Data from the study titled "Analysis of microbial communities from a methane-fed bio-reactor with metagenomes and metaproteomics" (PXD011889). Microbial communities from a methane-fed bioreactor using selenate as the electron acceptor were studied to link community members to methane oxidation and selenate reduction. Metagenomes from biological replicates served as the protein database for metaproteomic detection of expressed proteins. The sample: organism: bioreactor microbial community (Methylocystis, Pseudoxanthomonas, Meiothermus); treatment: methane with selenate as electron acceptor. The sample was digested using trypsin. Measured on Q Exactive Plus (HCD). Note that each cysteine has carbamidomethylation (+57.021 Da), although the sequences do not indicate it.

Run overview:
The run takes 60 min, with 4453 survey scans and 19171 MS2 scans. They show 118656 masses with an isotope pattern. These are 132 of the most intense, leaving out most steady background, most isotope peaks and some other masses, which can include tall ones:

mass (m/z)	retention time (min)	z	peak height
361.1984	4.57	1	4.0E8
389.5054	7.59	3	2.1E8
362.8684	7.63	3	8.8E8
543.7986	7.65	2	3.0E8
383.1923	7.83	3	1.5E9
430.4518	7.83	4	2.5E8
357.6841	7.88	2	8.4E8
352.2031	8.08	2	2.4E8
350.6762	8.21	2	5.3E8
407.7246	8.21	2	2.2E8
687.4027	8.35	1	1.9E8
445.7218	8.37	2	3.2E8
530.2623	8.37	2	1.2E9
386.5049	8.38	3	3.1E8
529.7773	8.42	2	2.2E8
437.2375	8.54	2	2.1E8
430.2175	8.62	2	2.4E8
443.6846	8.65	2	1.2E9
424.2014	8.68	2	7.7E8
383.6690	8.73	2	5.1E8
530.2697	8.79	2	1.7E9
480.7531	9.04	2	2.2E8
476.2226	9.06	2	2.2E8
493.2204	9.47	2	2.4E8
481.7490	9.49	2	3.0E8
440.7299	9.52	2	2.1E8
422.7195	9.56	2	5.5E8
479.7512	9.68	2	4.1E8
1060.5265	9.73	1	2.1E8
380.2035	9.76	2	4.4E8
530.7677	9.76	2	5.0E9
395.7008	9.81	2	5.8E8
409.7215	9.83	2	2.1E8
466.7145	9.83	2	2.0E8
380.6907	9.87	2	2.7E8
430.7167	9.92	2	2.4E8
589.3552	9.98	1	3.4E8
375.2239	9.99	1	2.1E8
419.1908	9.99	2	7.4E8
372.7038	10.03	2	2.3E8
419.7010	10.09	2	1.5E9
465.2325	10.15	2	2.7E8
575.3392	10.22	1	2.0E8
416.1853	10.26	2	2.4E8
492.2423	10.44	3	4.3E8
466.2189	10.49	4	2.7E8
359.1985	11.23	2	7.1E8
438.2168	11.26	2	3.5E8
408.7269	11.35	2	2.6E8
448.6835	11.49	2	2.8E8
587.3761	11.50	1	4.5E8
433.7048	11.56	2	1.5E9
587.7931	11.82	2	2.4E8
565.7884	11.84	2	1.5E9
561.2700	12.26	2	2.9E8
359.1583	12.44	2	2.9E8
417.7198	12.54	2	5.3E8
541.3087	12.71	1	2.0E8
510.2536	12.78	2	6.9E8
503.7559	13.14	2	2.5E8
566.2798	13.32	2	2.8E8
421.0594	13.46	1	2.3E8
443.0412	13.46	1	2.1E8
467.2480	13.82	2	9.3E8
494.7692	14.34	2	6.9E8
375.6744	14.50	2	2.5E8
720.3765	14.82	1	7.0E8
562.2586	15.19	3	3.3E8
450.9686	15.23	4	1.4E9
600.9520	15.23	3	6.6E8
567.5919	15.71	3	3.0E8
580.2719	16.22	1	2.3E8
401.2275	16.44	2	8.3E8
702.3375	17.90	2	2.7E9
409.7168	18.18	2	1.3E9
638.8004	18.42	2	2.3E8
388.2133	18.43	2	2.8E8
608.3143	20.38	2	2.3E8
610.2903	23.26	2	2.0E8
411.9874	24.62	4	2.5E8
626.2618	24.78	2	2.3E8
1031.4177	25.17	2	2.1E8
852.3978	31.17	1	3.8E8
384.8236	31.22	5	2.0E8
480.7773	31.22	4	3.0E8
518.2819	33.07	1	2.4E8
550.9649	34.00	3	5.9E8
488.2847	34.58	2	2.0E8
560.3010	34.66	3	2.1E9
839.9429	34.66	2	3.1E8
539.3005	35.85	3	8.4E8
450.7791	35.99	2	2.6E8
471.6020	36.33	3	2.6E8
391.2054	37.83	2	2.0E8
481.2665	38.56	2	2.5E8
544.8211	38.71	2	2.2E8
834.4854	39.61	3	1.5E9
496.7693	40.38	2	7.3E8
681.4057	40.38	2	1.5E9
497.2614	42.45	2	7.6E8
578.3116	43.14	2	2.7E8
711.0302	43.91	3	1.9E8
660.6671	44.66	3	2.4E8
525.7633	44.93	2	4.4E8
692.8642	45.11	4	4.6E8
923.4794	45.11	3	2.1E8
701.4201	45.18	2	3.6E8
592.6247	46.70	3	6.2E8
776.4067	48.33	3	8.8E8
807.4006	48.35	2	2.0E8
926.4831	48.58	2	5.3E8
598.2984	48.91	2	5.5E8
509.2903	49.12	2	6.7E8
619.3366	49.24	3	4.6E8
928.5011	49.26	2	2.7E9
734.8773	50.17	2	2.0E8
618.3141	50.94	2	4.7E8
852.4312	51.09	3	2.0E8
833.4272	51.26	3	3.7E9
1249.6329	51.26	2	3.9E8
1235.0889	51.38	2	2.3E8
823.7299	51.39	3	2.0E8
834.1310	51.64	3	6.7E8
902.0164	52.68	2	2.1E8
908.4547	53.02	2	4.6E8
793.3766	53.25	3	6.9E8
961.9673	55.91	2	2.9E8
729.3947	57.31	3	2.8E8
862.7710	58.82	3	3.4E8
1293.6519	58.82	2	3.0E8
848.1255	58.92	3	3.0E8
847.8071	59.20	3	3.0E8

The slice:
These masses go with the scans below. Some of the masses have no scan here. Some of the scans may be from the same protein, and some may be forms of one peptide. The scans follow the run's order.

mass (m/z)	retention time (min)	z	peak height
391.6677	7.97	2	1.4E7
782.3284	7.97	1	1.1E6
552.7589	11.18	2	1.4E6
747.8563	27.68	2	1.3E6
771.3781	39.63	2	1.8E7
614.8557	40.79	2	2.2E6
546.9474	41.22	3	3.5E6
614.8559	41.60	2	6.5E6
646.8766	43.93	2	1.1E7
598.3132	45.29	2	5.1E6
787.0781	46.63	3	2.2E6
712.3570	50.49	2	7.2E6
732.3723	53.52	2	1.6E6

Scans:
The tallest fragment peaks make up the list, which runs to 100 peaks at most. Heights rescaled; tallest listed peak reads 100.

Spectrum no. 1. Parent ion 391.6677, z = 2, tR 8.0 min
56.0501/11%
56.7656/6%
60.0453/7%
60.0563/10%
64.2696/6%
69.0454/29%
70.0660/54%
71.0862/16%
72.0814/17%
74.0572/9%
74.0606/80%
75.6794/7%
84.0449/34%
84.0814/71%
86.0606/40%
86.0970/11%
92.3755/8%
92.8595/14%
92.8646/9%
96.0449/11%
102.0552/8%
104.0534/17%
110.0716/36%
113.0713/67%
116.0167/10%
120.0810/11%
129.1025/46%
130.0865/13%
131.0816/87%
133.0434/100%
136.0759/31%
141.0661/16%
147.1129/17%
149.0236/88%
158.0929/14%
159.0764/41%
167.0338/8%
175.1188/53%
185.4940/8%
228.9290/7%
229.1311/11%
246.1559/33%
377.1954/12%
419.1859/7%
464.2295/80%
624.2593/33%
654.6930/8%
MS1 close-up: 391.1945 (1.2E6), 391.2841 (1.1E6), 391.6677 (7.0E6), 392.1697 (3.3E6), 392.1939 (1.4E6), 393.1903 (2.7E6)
Annotation: y1 +R (175.1188), y2 +A (246.1559), y3 +M (377.1954), y4 +S (464.2295), y5 +C (624.2593), b2 +GT (159.0764), y1-NH3 (158.0929), y2-NH3 (229.1311), b2-H2O (141.0661), a2 (131.0816), imm. S (60.0453), imm. T (74.0606), imm. M (104.0534), imm. C(cam) (133.0434)
Top candidate: GTCSMAR
Probability: 0.99
From: Peptidyl-prolyl cis-trans isomerase (ppiB, A0A9W6GUU6, Methylocystis echinoides)

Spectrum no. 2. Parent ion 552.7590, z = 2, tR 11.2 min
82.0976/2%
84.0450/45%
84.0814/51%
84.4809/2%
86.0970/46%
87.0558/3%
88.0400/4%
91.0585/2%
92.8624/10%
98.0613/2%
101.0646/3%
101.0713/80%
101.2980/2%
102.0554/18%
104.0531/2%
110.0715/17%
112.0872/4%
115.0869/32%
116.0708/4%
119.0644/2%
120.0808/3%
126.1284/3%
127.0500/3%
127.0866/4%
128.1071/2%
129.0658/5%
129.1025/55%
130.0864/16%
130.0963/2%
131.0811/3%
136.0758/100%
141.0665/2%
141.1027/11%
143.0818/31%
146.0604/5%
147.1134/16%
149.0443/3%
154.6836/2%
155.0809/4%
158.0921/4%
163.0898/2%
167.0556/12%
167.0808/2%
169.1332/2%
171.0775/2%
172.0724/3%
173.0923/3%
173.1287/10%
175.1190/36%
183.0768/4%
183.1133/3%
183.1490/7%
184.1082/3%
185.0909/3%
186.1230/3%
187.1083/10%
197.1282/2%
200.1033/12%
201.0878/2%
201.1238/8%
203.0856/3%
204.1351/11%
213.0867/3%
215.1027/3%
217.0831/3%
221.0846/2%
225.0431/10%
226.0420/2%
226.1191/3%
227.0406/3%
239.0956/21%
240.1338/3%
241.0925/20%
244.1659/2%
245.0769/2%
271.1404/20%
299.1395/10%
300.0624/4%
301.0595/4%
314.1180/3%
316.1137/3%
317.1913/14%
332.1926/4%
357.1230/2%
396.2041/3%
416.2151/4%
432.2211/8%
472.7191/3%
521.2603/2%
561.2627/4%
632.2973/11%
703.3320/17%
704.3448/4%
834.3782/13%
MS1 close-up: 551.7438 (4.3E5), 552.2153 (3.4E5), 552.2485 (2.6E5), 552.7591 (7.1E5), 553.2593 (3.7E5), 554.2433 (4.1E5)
Annotation: y1 +R (175.1190), y3 +AA (317.1913), y4 +D (432.2211), y5 +E (561.2627), y6 +A (632.2973), y7 +A (703.3320), y8 +M (834.3782), b2 +AA (143.0818), b3 +Q (271.1404), y1-NH3 (158.0921), y9-H2O 2+ (472.7191), a2 (115.0869), internal AED (316.1137), imm. E-H2O (84.0450), imm. D (88.0400), imm. Q (101.0713), imm. E (102.0554), imm. M (104.0531), imm. R-NH3 (112.0872)
Top candidate: AAQMAAEDAAR
Probability: 0.99
From: Small ribosomal subunit protein uS11 (rpsK, A0A9W6LTI4, Methylocystis echinoides)

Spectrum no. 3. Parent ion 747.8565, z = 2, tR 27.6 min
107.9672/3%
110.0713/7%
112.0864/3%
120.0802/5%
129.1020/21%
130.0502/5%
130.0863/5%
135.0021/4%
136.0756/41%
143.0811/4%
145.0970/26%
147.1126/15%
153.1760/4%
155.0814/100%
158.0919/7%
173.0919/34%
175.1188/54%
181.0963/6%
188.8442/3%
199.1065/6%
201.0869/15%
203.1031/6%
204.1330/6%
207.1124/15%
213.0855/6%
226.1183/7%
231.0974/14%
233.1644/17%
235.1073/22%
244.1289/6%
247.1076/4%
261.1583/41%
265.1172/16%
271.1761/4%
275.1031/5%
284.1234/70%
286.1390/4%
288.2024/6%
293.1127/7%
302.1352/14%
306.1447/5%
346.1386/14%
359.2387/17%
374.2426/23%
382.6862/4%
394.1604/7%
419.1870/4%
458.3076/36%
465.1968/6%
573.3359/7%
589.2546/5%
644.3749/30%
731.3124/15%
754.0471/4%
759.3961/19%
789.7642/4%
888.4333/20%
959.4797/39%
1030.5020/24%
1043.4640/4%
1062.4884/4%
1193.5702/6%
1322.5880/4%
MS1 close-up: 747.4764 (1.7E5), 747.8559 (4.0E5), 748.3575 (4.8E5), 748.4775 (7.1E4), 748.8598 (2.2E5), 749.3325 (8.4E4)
Annotation: y1 +R (175.1188), y2 +L (288.2024), y3 +A (359.2387), y4 +V (458.3076), y5 +D (573.3359), y6 +A (644.3749), y7 +D (759.3961), y8 +E (888.4333), y9 +A (959.4797), y10 +A (1030.5020), y11 +Y (1193.5702), b2 +AT (173.0919), b3 +E (302.1352), b4 +Y (465.1968), y1-NH3 (158.0919), y2-NH3 (271.1761), b2-H2O (155.0814), b3-H2O (284.1234), b6-H2O (589.2546), a2 (145.0970), internal AA (143.0811), internal AE (201.0869), internal TE-CO (203.1031), internal YA-CO (207.1124), internal TE-H2O (213.0855), internal TE (231.0974), internal YA (235.1073), internal EY-CO (265.1172), internal EY-H2O (275.1031), internal ADV (286.1390), internal EY (293.1127), internal YAA (306.1447), internal TEY (394.1604), imm. R-NH3 (112.0864), imm. Y (136.0756)
Top candidate: ATEYAAEDADVALR
Probability: 0.99
From: DNA polymerase I (polA, A0A9W6GRP7, Methylocystis echinoides)

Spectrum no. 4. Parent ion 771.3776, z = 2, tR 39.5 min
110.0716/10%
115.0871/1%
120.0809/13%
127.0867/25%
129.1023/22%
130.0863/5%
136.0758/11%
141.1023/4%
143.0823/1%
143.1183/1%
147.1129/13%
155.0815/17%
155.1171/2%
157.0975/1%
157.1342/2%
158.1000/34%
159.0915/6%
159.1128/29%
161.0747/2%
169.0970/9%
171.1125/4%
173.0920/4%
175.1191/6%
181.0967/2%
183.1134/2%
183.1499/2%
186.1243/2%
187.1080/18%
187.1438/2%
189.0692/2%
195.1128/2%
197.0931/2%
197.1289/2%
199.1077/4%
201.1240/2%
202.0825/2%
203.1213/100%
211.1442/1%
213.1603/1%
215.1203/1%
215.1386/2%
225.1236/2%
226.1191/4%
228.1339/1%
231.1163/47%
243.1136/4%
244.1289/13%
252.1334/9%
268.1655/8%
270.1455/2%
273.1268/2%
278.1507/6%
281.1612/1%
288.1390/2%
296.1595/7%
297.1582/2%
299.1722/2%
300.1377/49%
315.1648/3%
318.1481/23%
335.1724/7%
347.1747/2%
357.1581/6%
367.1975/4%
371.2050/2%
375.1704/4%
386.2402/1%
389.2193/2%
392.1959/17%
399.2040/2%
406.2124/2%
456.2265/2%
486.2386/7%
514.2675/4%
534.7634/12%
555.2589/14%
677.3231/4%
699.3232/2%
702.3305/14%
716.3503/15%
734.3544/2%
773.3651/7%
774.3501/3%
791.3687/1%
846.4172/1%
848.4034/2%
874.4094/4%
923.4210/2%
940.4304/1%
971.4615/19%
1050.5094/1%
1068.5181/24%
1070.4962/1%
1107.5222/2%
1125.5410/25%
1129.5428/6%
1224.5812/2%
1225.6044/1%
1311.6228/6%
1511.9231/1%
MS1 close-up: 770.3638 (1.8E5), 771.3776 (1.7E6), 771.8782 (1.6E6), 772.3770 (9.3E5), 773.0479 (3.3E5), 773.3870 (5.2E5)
Annotation: y1 +K (147.1129), y2 +M (278.1507), y3 +G (335.1724), y4 +G (392.1959), y5 +Y (555.2589), y6 +F (702.3305), y7 +A (773.3651), y8 +T (874.4094), y9 +P (971.4615), y9 2+ (486.2386), y10 +P (1068.5181), y10 2+ (534.7634), y11 +G (1125.5410), b2 +MV (231.1163), b3 +S (318.1481), y1-H2O (129.1023), y1-NH3 (130.0863), y4-NH3 (375.1704), y10-H2O (1050.5094), y11-H2O (1107.5222), b3-H2O (300.1377), b4-H2O (399.2040), b5-H2O (456.2265), a2 (203.1213), internal GP-CO (127.0867), internal GP (155.0815), internal VG (157.0975), internal VS-CO (159.1128), internal GM-CO (161.0747), internal VS-H2O (169.0970), internal PT-CO (171.1125), internal TA (173.0920), internal PT-H2O (181.0967), internal VS (187.1080), internal GM (189.0692), internal PP (195.1128), internal PT (199.1077), internal SVG-H2O (226.1191), internal SVG (244.1289), internal GPP (252.1334), internal PTA (270.1455), internal PPT (296.1595), internal PPTA (367.1975), internal PPTAF (514.2675), imm. F (120.0809), imm. Y (136.0758)
Top candidate: MVSVGPPTAFYGGMK
Probability: 0.99
From: TonB-dependent receptor (LMG27198_07800, A0A9W6GRV6, Methylocystis echinoides)

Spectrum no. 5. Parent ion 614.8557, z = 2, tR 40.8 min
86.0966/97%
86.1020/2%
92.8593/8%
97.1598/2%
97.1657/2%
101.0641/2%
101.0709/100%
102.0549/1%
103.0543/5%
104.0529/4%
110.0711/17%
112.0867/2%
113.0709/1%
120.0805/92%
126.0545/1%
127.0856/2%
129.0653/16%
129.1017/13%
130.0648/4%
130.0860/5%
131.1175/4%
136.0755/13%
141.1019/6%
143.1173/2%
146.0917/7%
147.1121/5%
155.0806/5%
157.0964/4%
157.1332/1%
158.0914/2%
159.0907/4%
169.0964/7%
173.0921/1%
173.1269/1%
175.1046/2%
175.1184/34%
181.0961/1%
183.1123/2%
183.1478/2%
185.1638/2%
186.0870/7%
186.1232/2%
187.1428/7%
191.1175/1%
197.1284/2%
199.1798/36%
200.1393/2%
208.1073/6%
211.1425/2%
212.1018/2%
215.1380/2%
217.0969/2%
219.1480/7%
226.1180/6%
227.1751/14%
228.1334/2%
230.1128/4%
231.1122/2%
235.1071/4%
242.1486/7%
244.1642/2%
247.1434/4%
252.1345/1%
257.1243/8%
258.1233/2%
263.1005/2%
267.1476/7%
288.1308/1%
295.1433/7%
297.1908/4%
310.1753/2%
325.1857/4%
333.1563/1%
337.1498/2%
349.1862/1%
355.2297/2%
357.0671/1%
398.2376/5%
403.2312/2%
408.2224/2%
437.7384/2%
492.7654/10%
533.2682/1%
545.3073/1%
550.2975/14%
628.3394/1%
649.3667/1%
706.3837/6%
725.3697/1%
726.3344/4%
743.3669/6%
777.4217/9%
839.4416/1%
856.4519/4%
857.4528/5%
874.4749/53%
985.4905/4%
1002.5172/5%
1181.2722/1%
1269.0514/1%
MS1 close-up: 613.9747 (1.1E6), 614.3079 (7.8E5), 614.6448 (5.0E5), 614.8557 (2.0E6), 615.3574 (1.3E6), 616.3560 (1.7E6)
Annotation: y1 +R (175.1184), y3 +LD (403.2312), y4 +F (550.2975), y5 +V (649.3667), y5 2+ (325.1857), y6 +G (706.3837), y7 +A (777.4217), y8 +P (874.4749), y8 2+ (437.7384), y9 +Q (1002.5172), b2 +LL (227.1751), b3 +Q (355.2297), y1-NH3 (158.0914), y4-NH3 (533.2682), y8-H2O (856.4519), y8-NH3 (857.4528), y9-NH3 (985.4905), y9-H2O 2+ (492.7654), a2 (199.1798), internal AG (129.0653), internal GV-CO (129.1017), internal PA-CO (141.1019), internal GV (157.0964), internal PA (169.0964), internal VF-CO (219.1480), internal QP (226.1180), internal AGV (228.1334), internal LQ (242.1486), internal VF (247.1434), imm. L/I (86.0966), imm. Q (101.0709), imm. R-NH3 (112.0867), imm. F (120.0805)
Top candidate: LLQPAGVFLDR
Probability: 0.99
From: ATP phosphoribosyltransferase regulatory subunit (hisZ, A0A9W6GWL7, Methylocystis echinoides)

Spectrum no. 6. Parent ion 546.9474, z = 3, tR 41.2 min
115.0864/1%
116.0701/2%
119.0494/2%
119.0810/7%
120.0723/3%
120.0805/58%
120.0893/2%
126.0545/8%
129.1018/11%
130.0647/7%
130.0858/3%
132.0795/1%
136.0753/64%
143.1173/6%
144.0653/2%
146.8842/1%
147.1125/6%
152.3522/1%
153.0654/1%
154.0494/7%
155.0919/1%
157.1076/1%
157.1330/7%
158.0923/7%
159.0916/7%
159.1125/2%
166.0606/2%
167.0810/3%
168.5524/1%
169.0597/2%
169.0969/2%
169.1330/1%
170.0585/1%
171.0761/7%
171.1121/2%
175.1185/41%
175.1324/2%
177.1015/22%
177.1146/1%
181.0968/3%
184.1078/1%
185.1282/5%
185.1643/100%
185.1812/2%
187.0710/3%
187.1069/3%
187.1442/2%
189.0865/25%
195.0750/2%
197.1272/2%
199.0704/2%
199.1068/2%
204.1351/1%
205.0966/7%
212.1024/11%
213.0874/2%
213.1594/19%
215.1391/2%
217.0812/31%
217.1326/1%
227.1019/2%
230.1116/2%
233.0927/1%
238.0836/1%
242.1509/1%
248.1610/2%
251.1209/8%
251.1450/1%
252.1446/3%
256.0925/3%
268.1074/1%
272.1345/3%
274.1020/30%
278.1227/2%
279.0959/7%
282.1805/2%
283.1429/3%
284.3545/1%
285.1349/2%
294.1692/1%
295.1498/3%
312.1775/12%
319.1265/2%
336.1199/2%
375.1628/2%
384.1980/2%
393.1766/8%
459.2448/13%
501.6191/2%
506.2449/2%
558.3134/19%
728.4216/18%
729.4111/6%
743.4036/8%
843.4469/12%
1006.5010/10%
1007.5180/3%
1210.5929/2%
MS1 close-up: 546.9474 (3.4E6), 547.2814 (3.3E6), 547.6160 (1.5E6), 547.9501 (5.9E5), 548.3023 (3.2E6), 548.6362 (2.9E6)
Annotation: y1 +R (175.1185), y2 +H (312.1775), y3 +F (459.2448), y4 +V (558.3134), y6 +GI (728.4216), y7 +D (843.4469), y8 +Y (1006.5010), y10 +GF (1210.5929), b2 +LV (213.1594), y1-H2O (157.1076), y1-NH3 (158.0923), y2-H2O (294.1692), y2-NH3 (295.1498), b3-H2O (282.1805), a2 (185.1643), internal GI-CO (143.1173), internal VS-CO (159.1125), internal EG-H2O (169.0597), internal VS-H2O (169.0969), internal GI (171.1121), internal GF-CO (177.1015), internal EG (187.0710), internal VS (187.1069), internal SE-CO (189.0865), internal SE-H2O (199.0704), internal GF (205.0966), internal SE (217.0812), internal SEG-H2O (256.0925), internal SEG (274.1020), internal YD (279.0959), internal FH (285.1349), internal YDG (336.1199), imm. F (120.0805), imm. Y (136.0753)
Top candidate: LVSEGFYDGIVFHR
Probability: 0.99
From: Peptidyl-prolyl cis-trans isomerase (ppiB, A0A9W6GUU6, Methylocystis echinoides)

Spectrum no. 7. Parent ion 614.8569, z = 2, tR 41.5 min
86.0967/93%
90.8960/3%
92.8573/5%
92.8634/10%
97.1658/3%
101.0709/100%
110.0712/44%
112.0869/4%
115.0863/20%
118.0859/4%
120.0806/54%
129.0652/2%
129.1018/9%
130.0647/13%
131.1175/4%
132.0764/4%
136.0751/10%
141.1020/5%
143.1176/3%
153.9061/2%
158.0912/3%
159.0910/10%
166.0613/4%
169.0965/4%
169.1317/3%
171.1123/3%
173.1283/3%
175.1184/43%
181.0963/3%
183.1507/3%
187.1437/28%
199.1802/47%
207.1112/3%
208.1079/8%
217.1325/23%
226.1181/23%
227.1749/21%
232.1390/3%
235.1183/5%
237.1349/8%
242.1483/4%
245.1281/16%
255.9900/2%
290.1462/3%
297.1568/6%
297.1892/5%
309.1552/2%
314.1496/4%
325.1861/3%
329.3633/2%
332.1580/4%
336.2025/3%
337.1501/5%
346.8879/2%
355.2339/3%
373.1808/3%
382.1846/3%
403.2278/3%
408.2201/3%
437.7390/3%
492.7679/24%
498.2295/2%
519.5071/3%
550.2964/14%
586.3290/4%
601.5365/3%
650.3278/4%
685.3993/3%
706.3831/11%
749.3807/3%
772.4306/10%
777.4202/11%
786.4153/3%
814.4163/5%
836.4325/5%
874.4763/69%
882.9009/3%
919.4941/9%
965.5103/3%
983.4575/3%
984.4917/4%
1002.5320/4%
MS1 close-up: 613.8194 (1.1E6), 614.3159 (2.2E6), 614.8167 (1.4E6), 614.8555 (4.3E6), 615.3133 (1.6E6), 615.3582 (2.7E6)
The same precursor as scan 5. Shared peaks include scan 5's y3, y4, y5 2+, y6, y7, y8, y8 2+ and y9.
Annotation: y1 +R (175.1184), y2 +D (290.1462), y3 +L (403.2278), y4 +F (550.2964), y5 2+ +V (325.1861), y6 +G (706.3831), y7 +A (777.4202), y8 +P (874.4763), y8 2+ (437.7390), y9 +Q (1002.5320), b2 +LL (227.1749), b3 +Q (355.2339), y1-NH3 (158.0912), y9-H2O 2+ (492.7679), a2 (199.1802), internal AG (129.0652), internal PA-CO (141.1020), internal PA (169.0965), internal QP (226.1181), internal LQ (242.1483), internal QPA (297.1568), imm. L/I (86.0967), imm. Q (101.0709), imm. R-NH3 (112.0869), imm. F (120.0806)
Top candidate: LLQPAGVFLDR
Probability: 0.99
From: ATP phosphoribosyltransferase regulatory subunit (hisZ, A0A9W6GWL7, Methylocystis echinoides)

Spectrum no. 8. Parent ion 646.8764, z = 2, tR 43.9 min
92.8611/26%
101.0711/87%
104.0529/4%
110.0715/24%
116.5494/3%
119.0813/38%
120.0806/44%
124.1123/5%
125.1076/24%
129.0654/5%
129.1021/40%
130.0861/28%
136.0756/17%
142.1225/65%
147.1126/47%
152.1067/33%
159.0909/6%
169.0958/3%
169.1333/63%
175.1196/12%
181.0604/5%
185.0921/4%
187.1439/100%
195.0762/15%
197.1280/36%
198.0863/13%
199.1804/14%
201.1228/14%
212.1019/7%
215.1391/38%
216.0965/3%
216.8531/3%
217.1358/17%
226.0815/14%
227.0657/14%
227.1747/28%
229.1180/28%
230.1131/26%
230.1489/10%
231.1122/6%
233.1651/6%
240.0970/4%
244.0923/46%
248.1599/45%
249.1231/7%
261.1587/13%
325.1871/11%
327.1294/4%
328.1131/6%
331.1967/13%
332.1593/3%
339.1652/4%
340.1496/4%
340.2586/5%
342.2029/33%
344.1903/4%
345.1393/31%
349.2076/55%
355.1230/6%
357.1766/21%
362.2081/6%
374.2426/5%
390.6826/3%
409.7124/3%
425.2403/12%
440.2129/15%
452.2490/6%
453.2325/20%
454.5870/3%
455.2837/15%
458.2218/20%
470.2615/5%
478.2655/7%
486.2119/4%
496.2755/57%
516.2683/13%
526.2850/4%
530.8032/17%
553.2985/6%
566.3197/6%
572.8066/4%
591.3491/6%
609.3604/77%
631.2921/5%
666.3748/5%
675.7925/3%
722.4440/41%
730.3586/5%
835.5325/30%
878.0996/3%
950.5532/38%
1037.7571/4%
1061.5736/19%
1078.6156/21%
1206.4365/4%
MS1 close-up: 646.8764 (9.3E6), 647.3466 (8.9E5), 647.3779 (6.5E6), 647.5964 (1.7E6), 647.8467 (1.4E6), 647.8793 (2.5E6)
Annotation: y1 +K (147.1126), y2 +T (248.1599), y3 +T (349.2076), y4 +F (496.2755), y5 +L (609.3604), y6 +I (722.4440), y7 +L (835.5325), y8 +D (950.5532), y9 +Q (1078.6156), b2 +LT (215.1391), b4 +QD (458.2218), y1-H2O (129.1021), y1-NH3 (130.0861), y2-H2O (230.1489), y3-H2O (331.1967), y4-H2O (478.2655), y5-H2O (591.3491), y9-H2O 2+ (530.8032), b2-H2O (197.1280), b3-H2O (325.1871), b4-H2O (440.2129), b5-H2O (553.2985), b6-H2O (666.3748), a2 (187.1439), internal LI-CO (199.1804), internal DL-CO (201.1228), internal TQ-H2O (212.1019), internal QD-CO (216.0965), internal LI (227.1747), internal DL (229.1180), internal TQ (230.1131), internal FT-H2O (231.1122), internal LF-CO (233.1651), internal QD (244.0923), internal FT (249.1231), internal LF (261.1587), internal TQD-H2O (327.1294), internal LIL (340.2586), internal DLI (342.2029), internal TQD (345.1393), internal QDL (357.1766), internal LFT (362.2081), internal ILF (374.2426), internal DLIL (455.2837), internal QDLI (470.2615), imm. Q (101.0711), imm. F (120.0806)
Top candidate: LTQDLILFTTK
Probability: 0.99
From: Protein meaA (F7D13_08500, A0ABX6EI64, Methylocystis rosea)

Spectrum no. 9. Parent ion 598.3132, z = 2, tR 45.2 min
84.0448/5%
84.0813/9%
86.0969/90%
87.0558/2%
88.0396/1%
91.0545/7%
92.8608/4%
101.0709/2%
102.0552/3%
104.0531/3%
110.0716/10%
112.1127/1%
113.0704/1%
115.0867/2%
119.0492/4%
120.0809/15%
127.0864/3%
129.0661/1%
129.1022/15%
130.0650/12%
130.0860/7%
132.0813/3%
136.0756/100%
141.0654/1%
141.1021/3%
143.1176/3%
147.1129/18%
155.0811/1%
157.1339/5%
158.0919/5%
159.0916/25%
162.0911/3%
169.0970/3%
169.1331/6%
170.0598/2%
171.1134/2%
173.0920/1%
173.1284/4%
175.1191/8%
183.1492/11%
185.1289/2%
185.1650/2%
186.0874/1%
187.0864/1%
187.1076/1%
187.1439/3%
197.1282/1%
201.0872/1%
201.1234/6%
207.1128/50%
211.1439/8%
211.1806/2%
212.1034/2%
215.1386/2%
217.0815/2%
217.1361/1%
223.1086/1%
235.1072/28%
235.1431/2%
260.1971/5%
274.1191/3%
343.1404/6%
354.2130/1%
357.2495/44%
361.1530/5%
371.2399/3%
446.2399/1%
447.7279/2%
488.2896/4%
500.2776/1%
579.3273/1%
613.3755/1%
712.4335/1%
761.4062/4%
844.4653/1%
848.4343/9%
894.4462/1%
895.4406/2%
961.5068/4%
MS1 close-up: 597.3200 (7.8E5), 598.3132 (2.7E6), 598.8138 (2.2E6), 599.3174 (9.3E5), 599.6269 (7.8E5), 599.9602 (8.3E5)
Annotation: y1 +K (147.1129), y2 +L (260.1971), y3 +P (357.2495), y4 +M (488.2896), y6 +SW (761.4062), y7 +S (848.4343), b2 +YA (235.1072), y1-H2O (129.1022), y1-NH3 (130.0860), a2 (207.1128), internal AI-CO (157.1339), internal IS-CO (173.1284), internal PL-CO (183.1492), internal AI (185.1289), internal IS (201.1234), internal PL (211.1439), internal SW (274.1191), internal SSW-H2O (343.1404), internal SSW (361.1530), imm. K-NH3 (84.0813), imm. L/I (86.0969), imm. M (104.0531), imm. Y (136.0756), imm. W (159.0916)
Top candidate: YAISSWMPLK
Probability: 0.99
From: DUF1254 domain-containing protein (LMG27198_37670, A0A9W6LTI7, Methylocystis echinoides)

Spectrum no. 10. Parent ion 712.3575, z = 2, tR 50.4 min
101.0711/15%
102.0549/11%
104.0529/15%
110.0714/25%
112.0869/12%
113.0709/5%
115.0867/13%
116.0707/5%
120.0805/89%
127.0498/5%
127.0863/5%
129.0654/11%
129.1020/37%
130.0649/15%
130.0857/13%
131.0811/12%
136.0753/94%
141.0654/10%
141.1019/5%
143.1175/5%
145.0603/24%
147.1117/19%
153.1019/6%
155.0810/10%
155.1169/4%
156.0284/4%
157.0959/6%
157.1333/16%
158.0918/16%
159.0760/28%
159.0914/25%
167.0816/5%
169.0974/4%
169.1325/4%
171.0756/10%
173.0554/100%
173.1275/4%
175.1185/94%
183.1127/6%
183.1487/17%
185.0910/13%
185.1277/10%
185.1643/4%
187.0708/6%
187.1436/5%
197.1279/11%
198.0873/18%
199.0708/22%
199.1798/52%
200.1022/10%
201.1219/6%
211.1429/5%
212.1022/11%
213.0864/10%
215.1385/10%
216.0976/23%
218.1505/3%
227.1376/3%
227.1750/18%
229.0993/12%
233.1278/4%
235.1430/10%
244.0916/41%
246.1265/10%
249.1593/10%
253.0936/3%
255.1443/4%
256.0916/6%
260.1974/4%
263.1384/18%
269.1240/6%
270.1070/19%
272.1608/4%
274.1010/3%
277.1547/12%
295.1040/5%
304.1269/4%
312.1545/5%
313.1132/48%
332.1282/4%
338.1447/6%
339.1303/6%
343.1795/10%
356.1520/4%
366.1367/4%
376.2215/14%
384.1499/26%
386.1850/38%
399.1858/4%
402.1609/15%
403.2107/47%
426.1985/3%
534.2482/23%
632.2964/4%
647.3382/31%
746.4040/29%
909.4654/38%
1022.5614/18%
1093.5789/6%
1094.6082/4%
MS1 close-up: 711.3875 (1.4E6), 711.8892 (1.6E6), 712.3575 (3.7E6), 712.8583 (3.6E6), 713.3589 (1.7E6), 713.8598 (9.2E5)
Annotation: y1 +R (175.1185), y3 +PM (403.2107), y4 +M (534.2482), y5 +L (647.3382), y6 +V (746.4040), y7 +Y (909.4654), y9 +AL (1093.5789), b2 +DG (173.0554), b3 +A (244.0916), b5 +SA (402.1609), y1-NH3 (158.0918), y3-NH3 (386.1850), b4-H2O (313.1132), b5-H2O (384.1499), a2 (145.0603), a3 (216.0976), internal GA-CO (101.0711), internal GA (129.0654), internal AS-CO (131.0811), internal AS-H2O (141.0654), internal AL-CO (157.1333), internal AS (159.0760), internal AL (185.1277), internal MP (229.0993), internal YV-CO (235.1430), internal LY-CO (249.1593), internal YV (263.1384), internal SAL (272.1608), internal LY (277.1547), internal LYV (376.2215), imm. M (104.0529), imm. R-NH3 (112.0869), imm. Y (136.0753)
Top candidate: DGASALYVLMPMR
Probability: 0.99
From: a variant or close relative of Beta sliding clamp (F7D13_08615, A0ABX6EIX3, Methylocystis rosea)

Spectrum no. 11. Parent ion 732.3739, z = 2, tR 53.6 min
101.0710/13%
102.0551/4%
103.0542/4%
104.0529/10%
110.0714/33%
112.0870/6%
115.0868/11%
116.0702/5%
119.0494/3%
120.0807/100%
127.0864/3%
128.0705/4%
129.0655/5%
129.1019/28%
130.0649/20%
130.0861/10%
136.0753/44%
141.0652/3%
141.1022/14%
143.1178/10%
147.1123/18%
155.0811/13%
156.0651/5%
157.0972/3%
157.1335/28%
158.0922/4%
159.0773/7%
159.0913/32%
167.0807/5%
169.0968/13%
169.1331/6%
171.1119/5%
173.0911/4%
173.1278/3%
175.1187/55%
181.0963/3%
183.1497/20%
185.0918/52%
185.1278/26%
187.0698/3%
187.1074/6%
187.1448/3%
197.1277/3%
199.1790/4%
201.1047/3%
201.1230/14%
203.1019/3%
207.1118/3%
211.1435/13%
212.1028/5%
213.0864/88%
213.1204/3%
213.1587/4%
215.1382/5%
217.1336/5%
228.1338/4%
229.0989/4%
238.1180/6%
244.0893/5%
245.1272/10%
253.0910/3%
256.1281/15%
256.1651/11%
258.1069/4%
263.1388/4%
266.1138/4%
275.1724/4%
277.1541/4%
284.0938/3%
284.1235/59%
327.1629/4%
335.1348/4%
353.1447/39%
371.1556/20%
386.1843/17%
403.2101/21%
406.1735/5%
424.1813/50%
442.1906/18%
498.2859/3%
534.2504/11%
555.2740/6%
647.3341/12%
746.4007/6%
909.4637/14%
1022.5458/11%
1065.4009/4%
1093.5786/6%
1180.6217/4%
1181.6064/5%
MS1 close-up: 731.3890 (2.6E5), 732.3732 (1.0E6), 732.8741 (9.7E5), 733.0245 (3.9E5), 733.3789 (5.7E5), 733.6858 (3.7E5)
Annotation: y1 +R (175.1187), y3 +PM (403.2101), y4 +M (534.2504), y5 +L (647.3341), y6 +V (746.4007), y7 +Y (909.4637), y8 +L (1022.5458), y9 +A (1093.5786), b4 (371.1556), b5 +A (442.1906), b6 +L (555.2740), y1-NH3 (158.0922), y3-NH3 (386.1843), b4-H2O (353.1447), b5-H2O (424.1813), imm. M (104.0529), imm. R-NH3 (112.0870), imm. Y (136.0753)
Top candidate: [Delta:H(2)C(2)]-DGATALYVLMPMR
Probability: 0.70
From: Beta sliding clamp (F7D13_08615, A0ABX6EIX3, Methylocystis rosea), if the peptide is right

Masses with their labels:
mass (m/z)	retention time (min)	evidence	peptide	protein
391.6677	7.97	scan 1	GTCSMAR	ppiB
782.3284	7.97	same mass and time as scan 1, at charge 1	GTCSMAR	ppiB
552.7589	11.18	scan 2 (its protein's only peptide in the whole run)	AAQMAAEDAAR	rpsK (rests on one peptide)
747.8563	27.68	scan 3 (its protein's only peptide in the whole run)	ATEYAAEDADVALR	polA (rests on one peptide)
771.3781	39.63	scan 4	MVSVGPPTAFYGGMK	TonB-dependent receptor (A0A9W6GRV6)
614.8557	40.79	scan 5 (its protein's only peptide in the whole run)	LLQPAGVFLDR	hisZ (rests on one peptide)
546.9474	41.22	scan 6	LVSEGFYDGIVFHR	ppiB
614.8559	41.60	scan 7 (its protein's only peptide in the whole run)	LLQPAGVFLDR	hisZ (rests on one peptide)
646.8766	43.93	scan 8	LTQDLILFTTK	Protein meaA (A0ABX6EI64)
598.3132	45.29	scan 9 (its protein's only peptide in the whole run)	YAISSWMPLK	DUF1254 domain-containing protein (A0A9W6LTI7) (rests on one peptide)
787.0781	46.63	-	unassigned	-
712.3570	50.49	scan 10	DGASALYVLMPMR	a variant or close relative of Beta sliding clamp (A0ABX6EIX3)
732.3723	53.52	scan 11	[Delta:H(2)C(2)]-DGATALYVLMPMR (uncertain)	Beta sliding clamp (A0ABX6EIX3), if the peptide is right

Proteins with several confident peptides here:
- Scans 1 and 6: 2 peptides of Peptidyl-prolyl cis-trans isomerase (ppiB, A0A9W6GUU6, Methylocystis echinoides). These scans cover residues 36-49 and 86-92 of its 152 residues.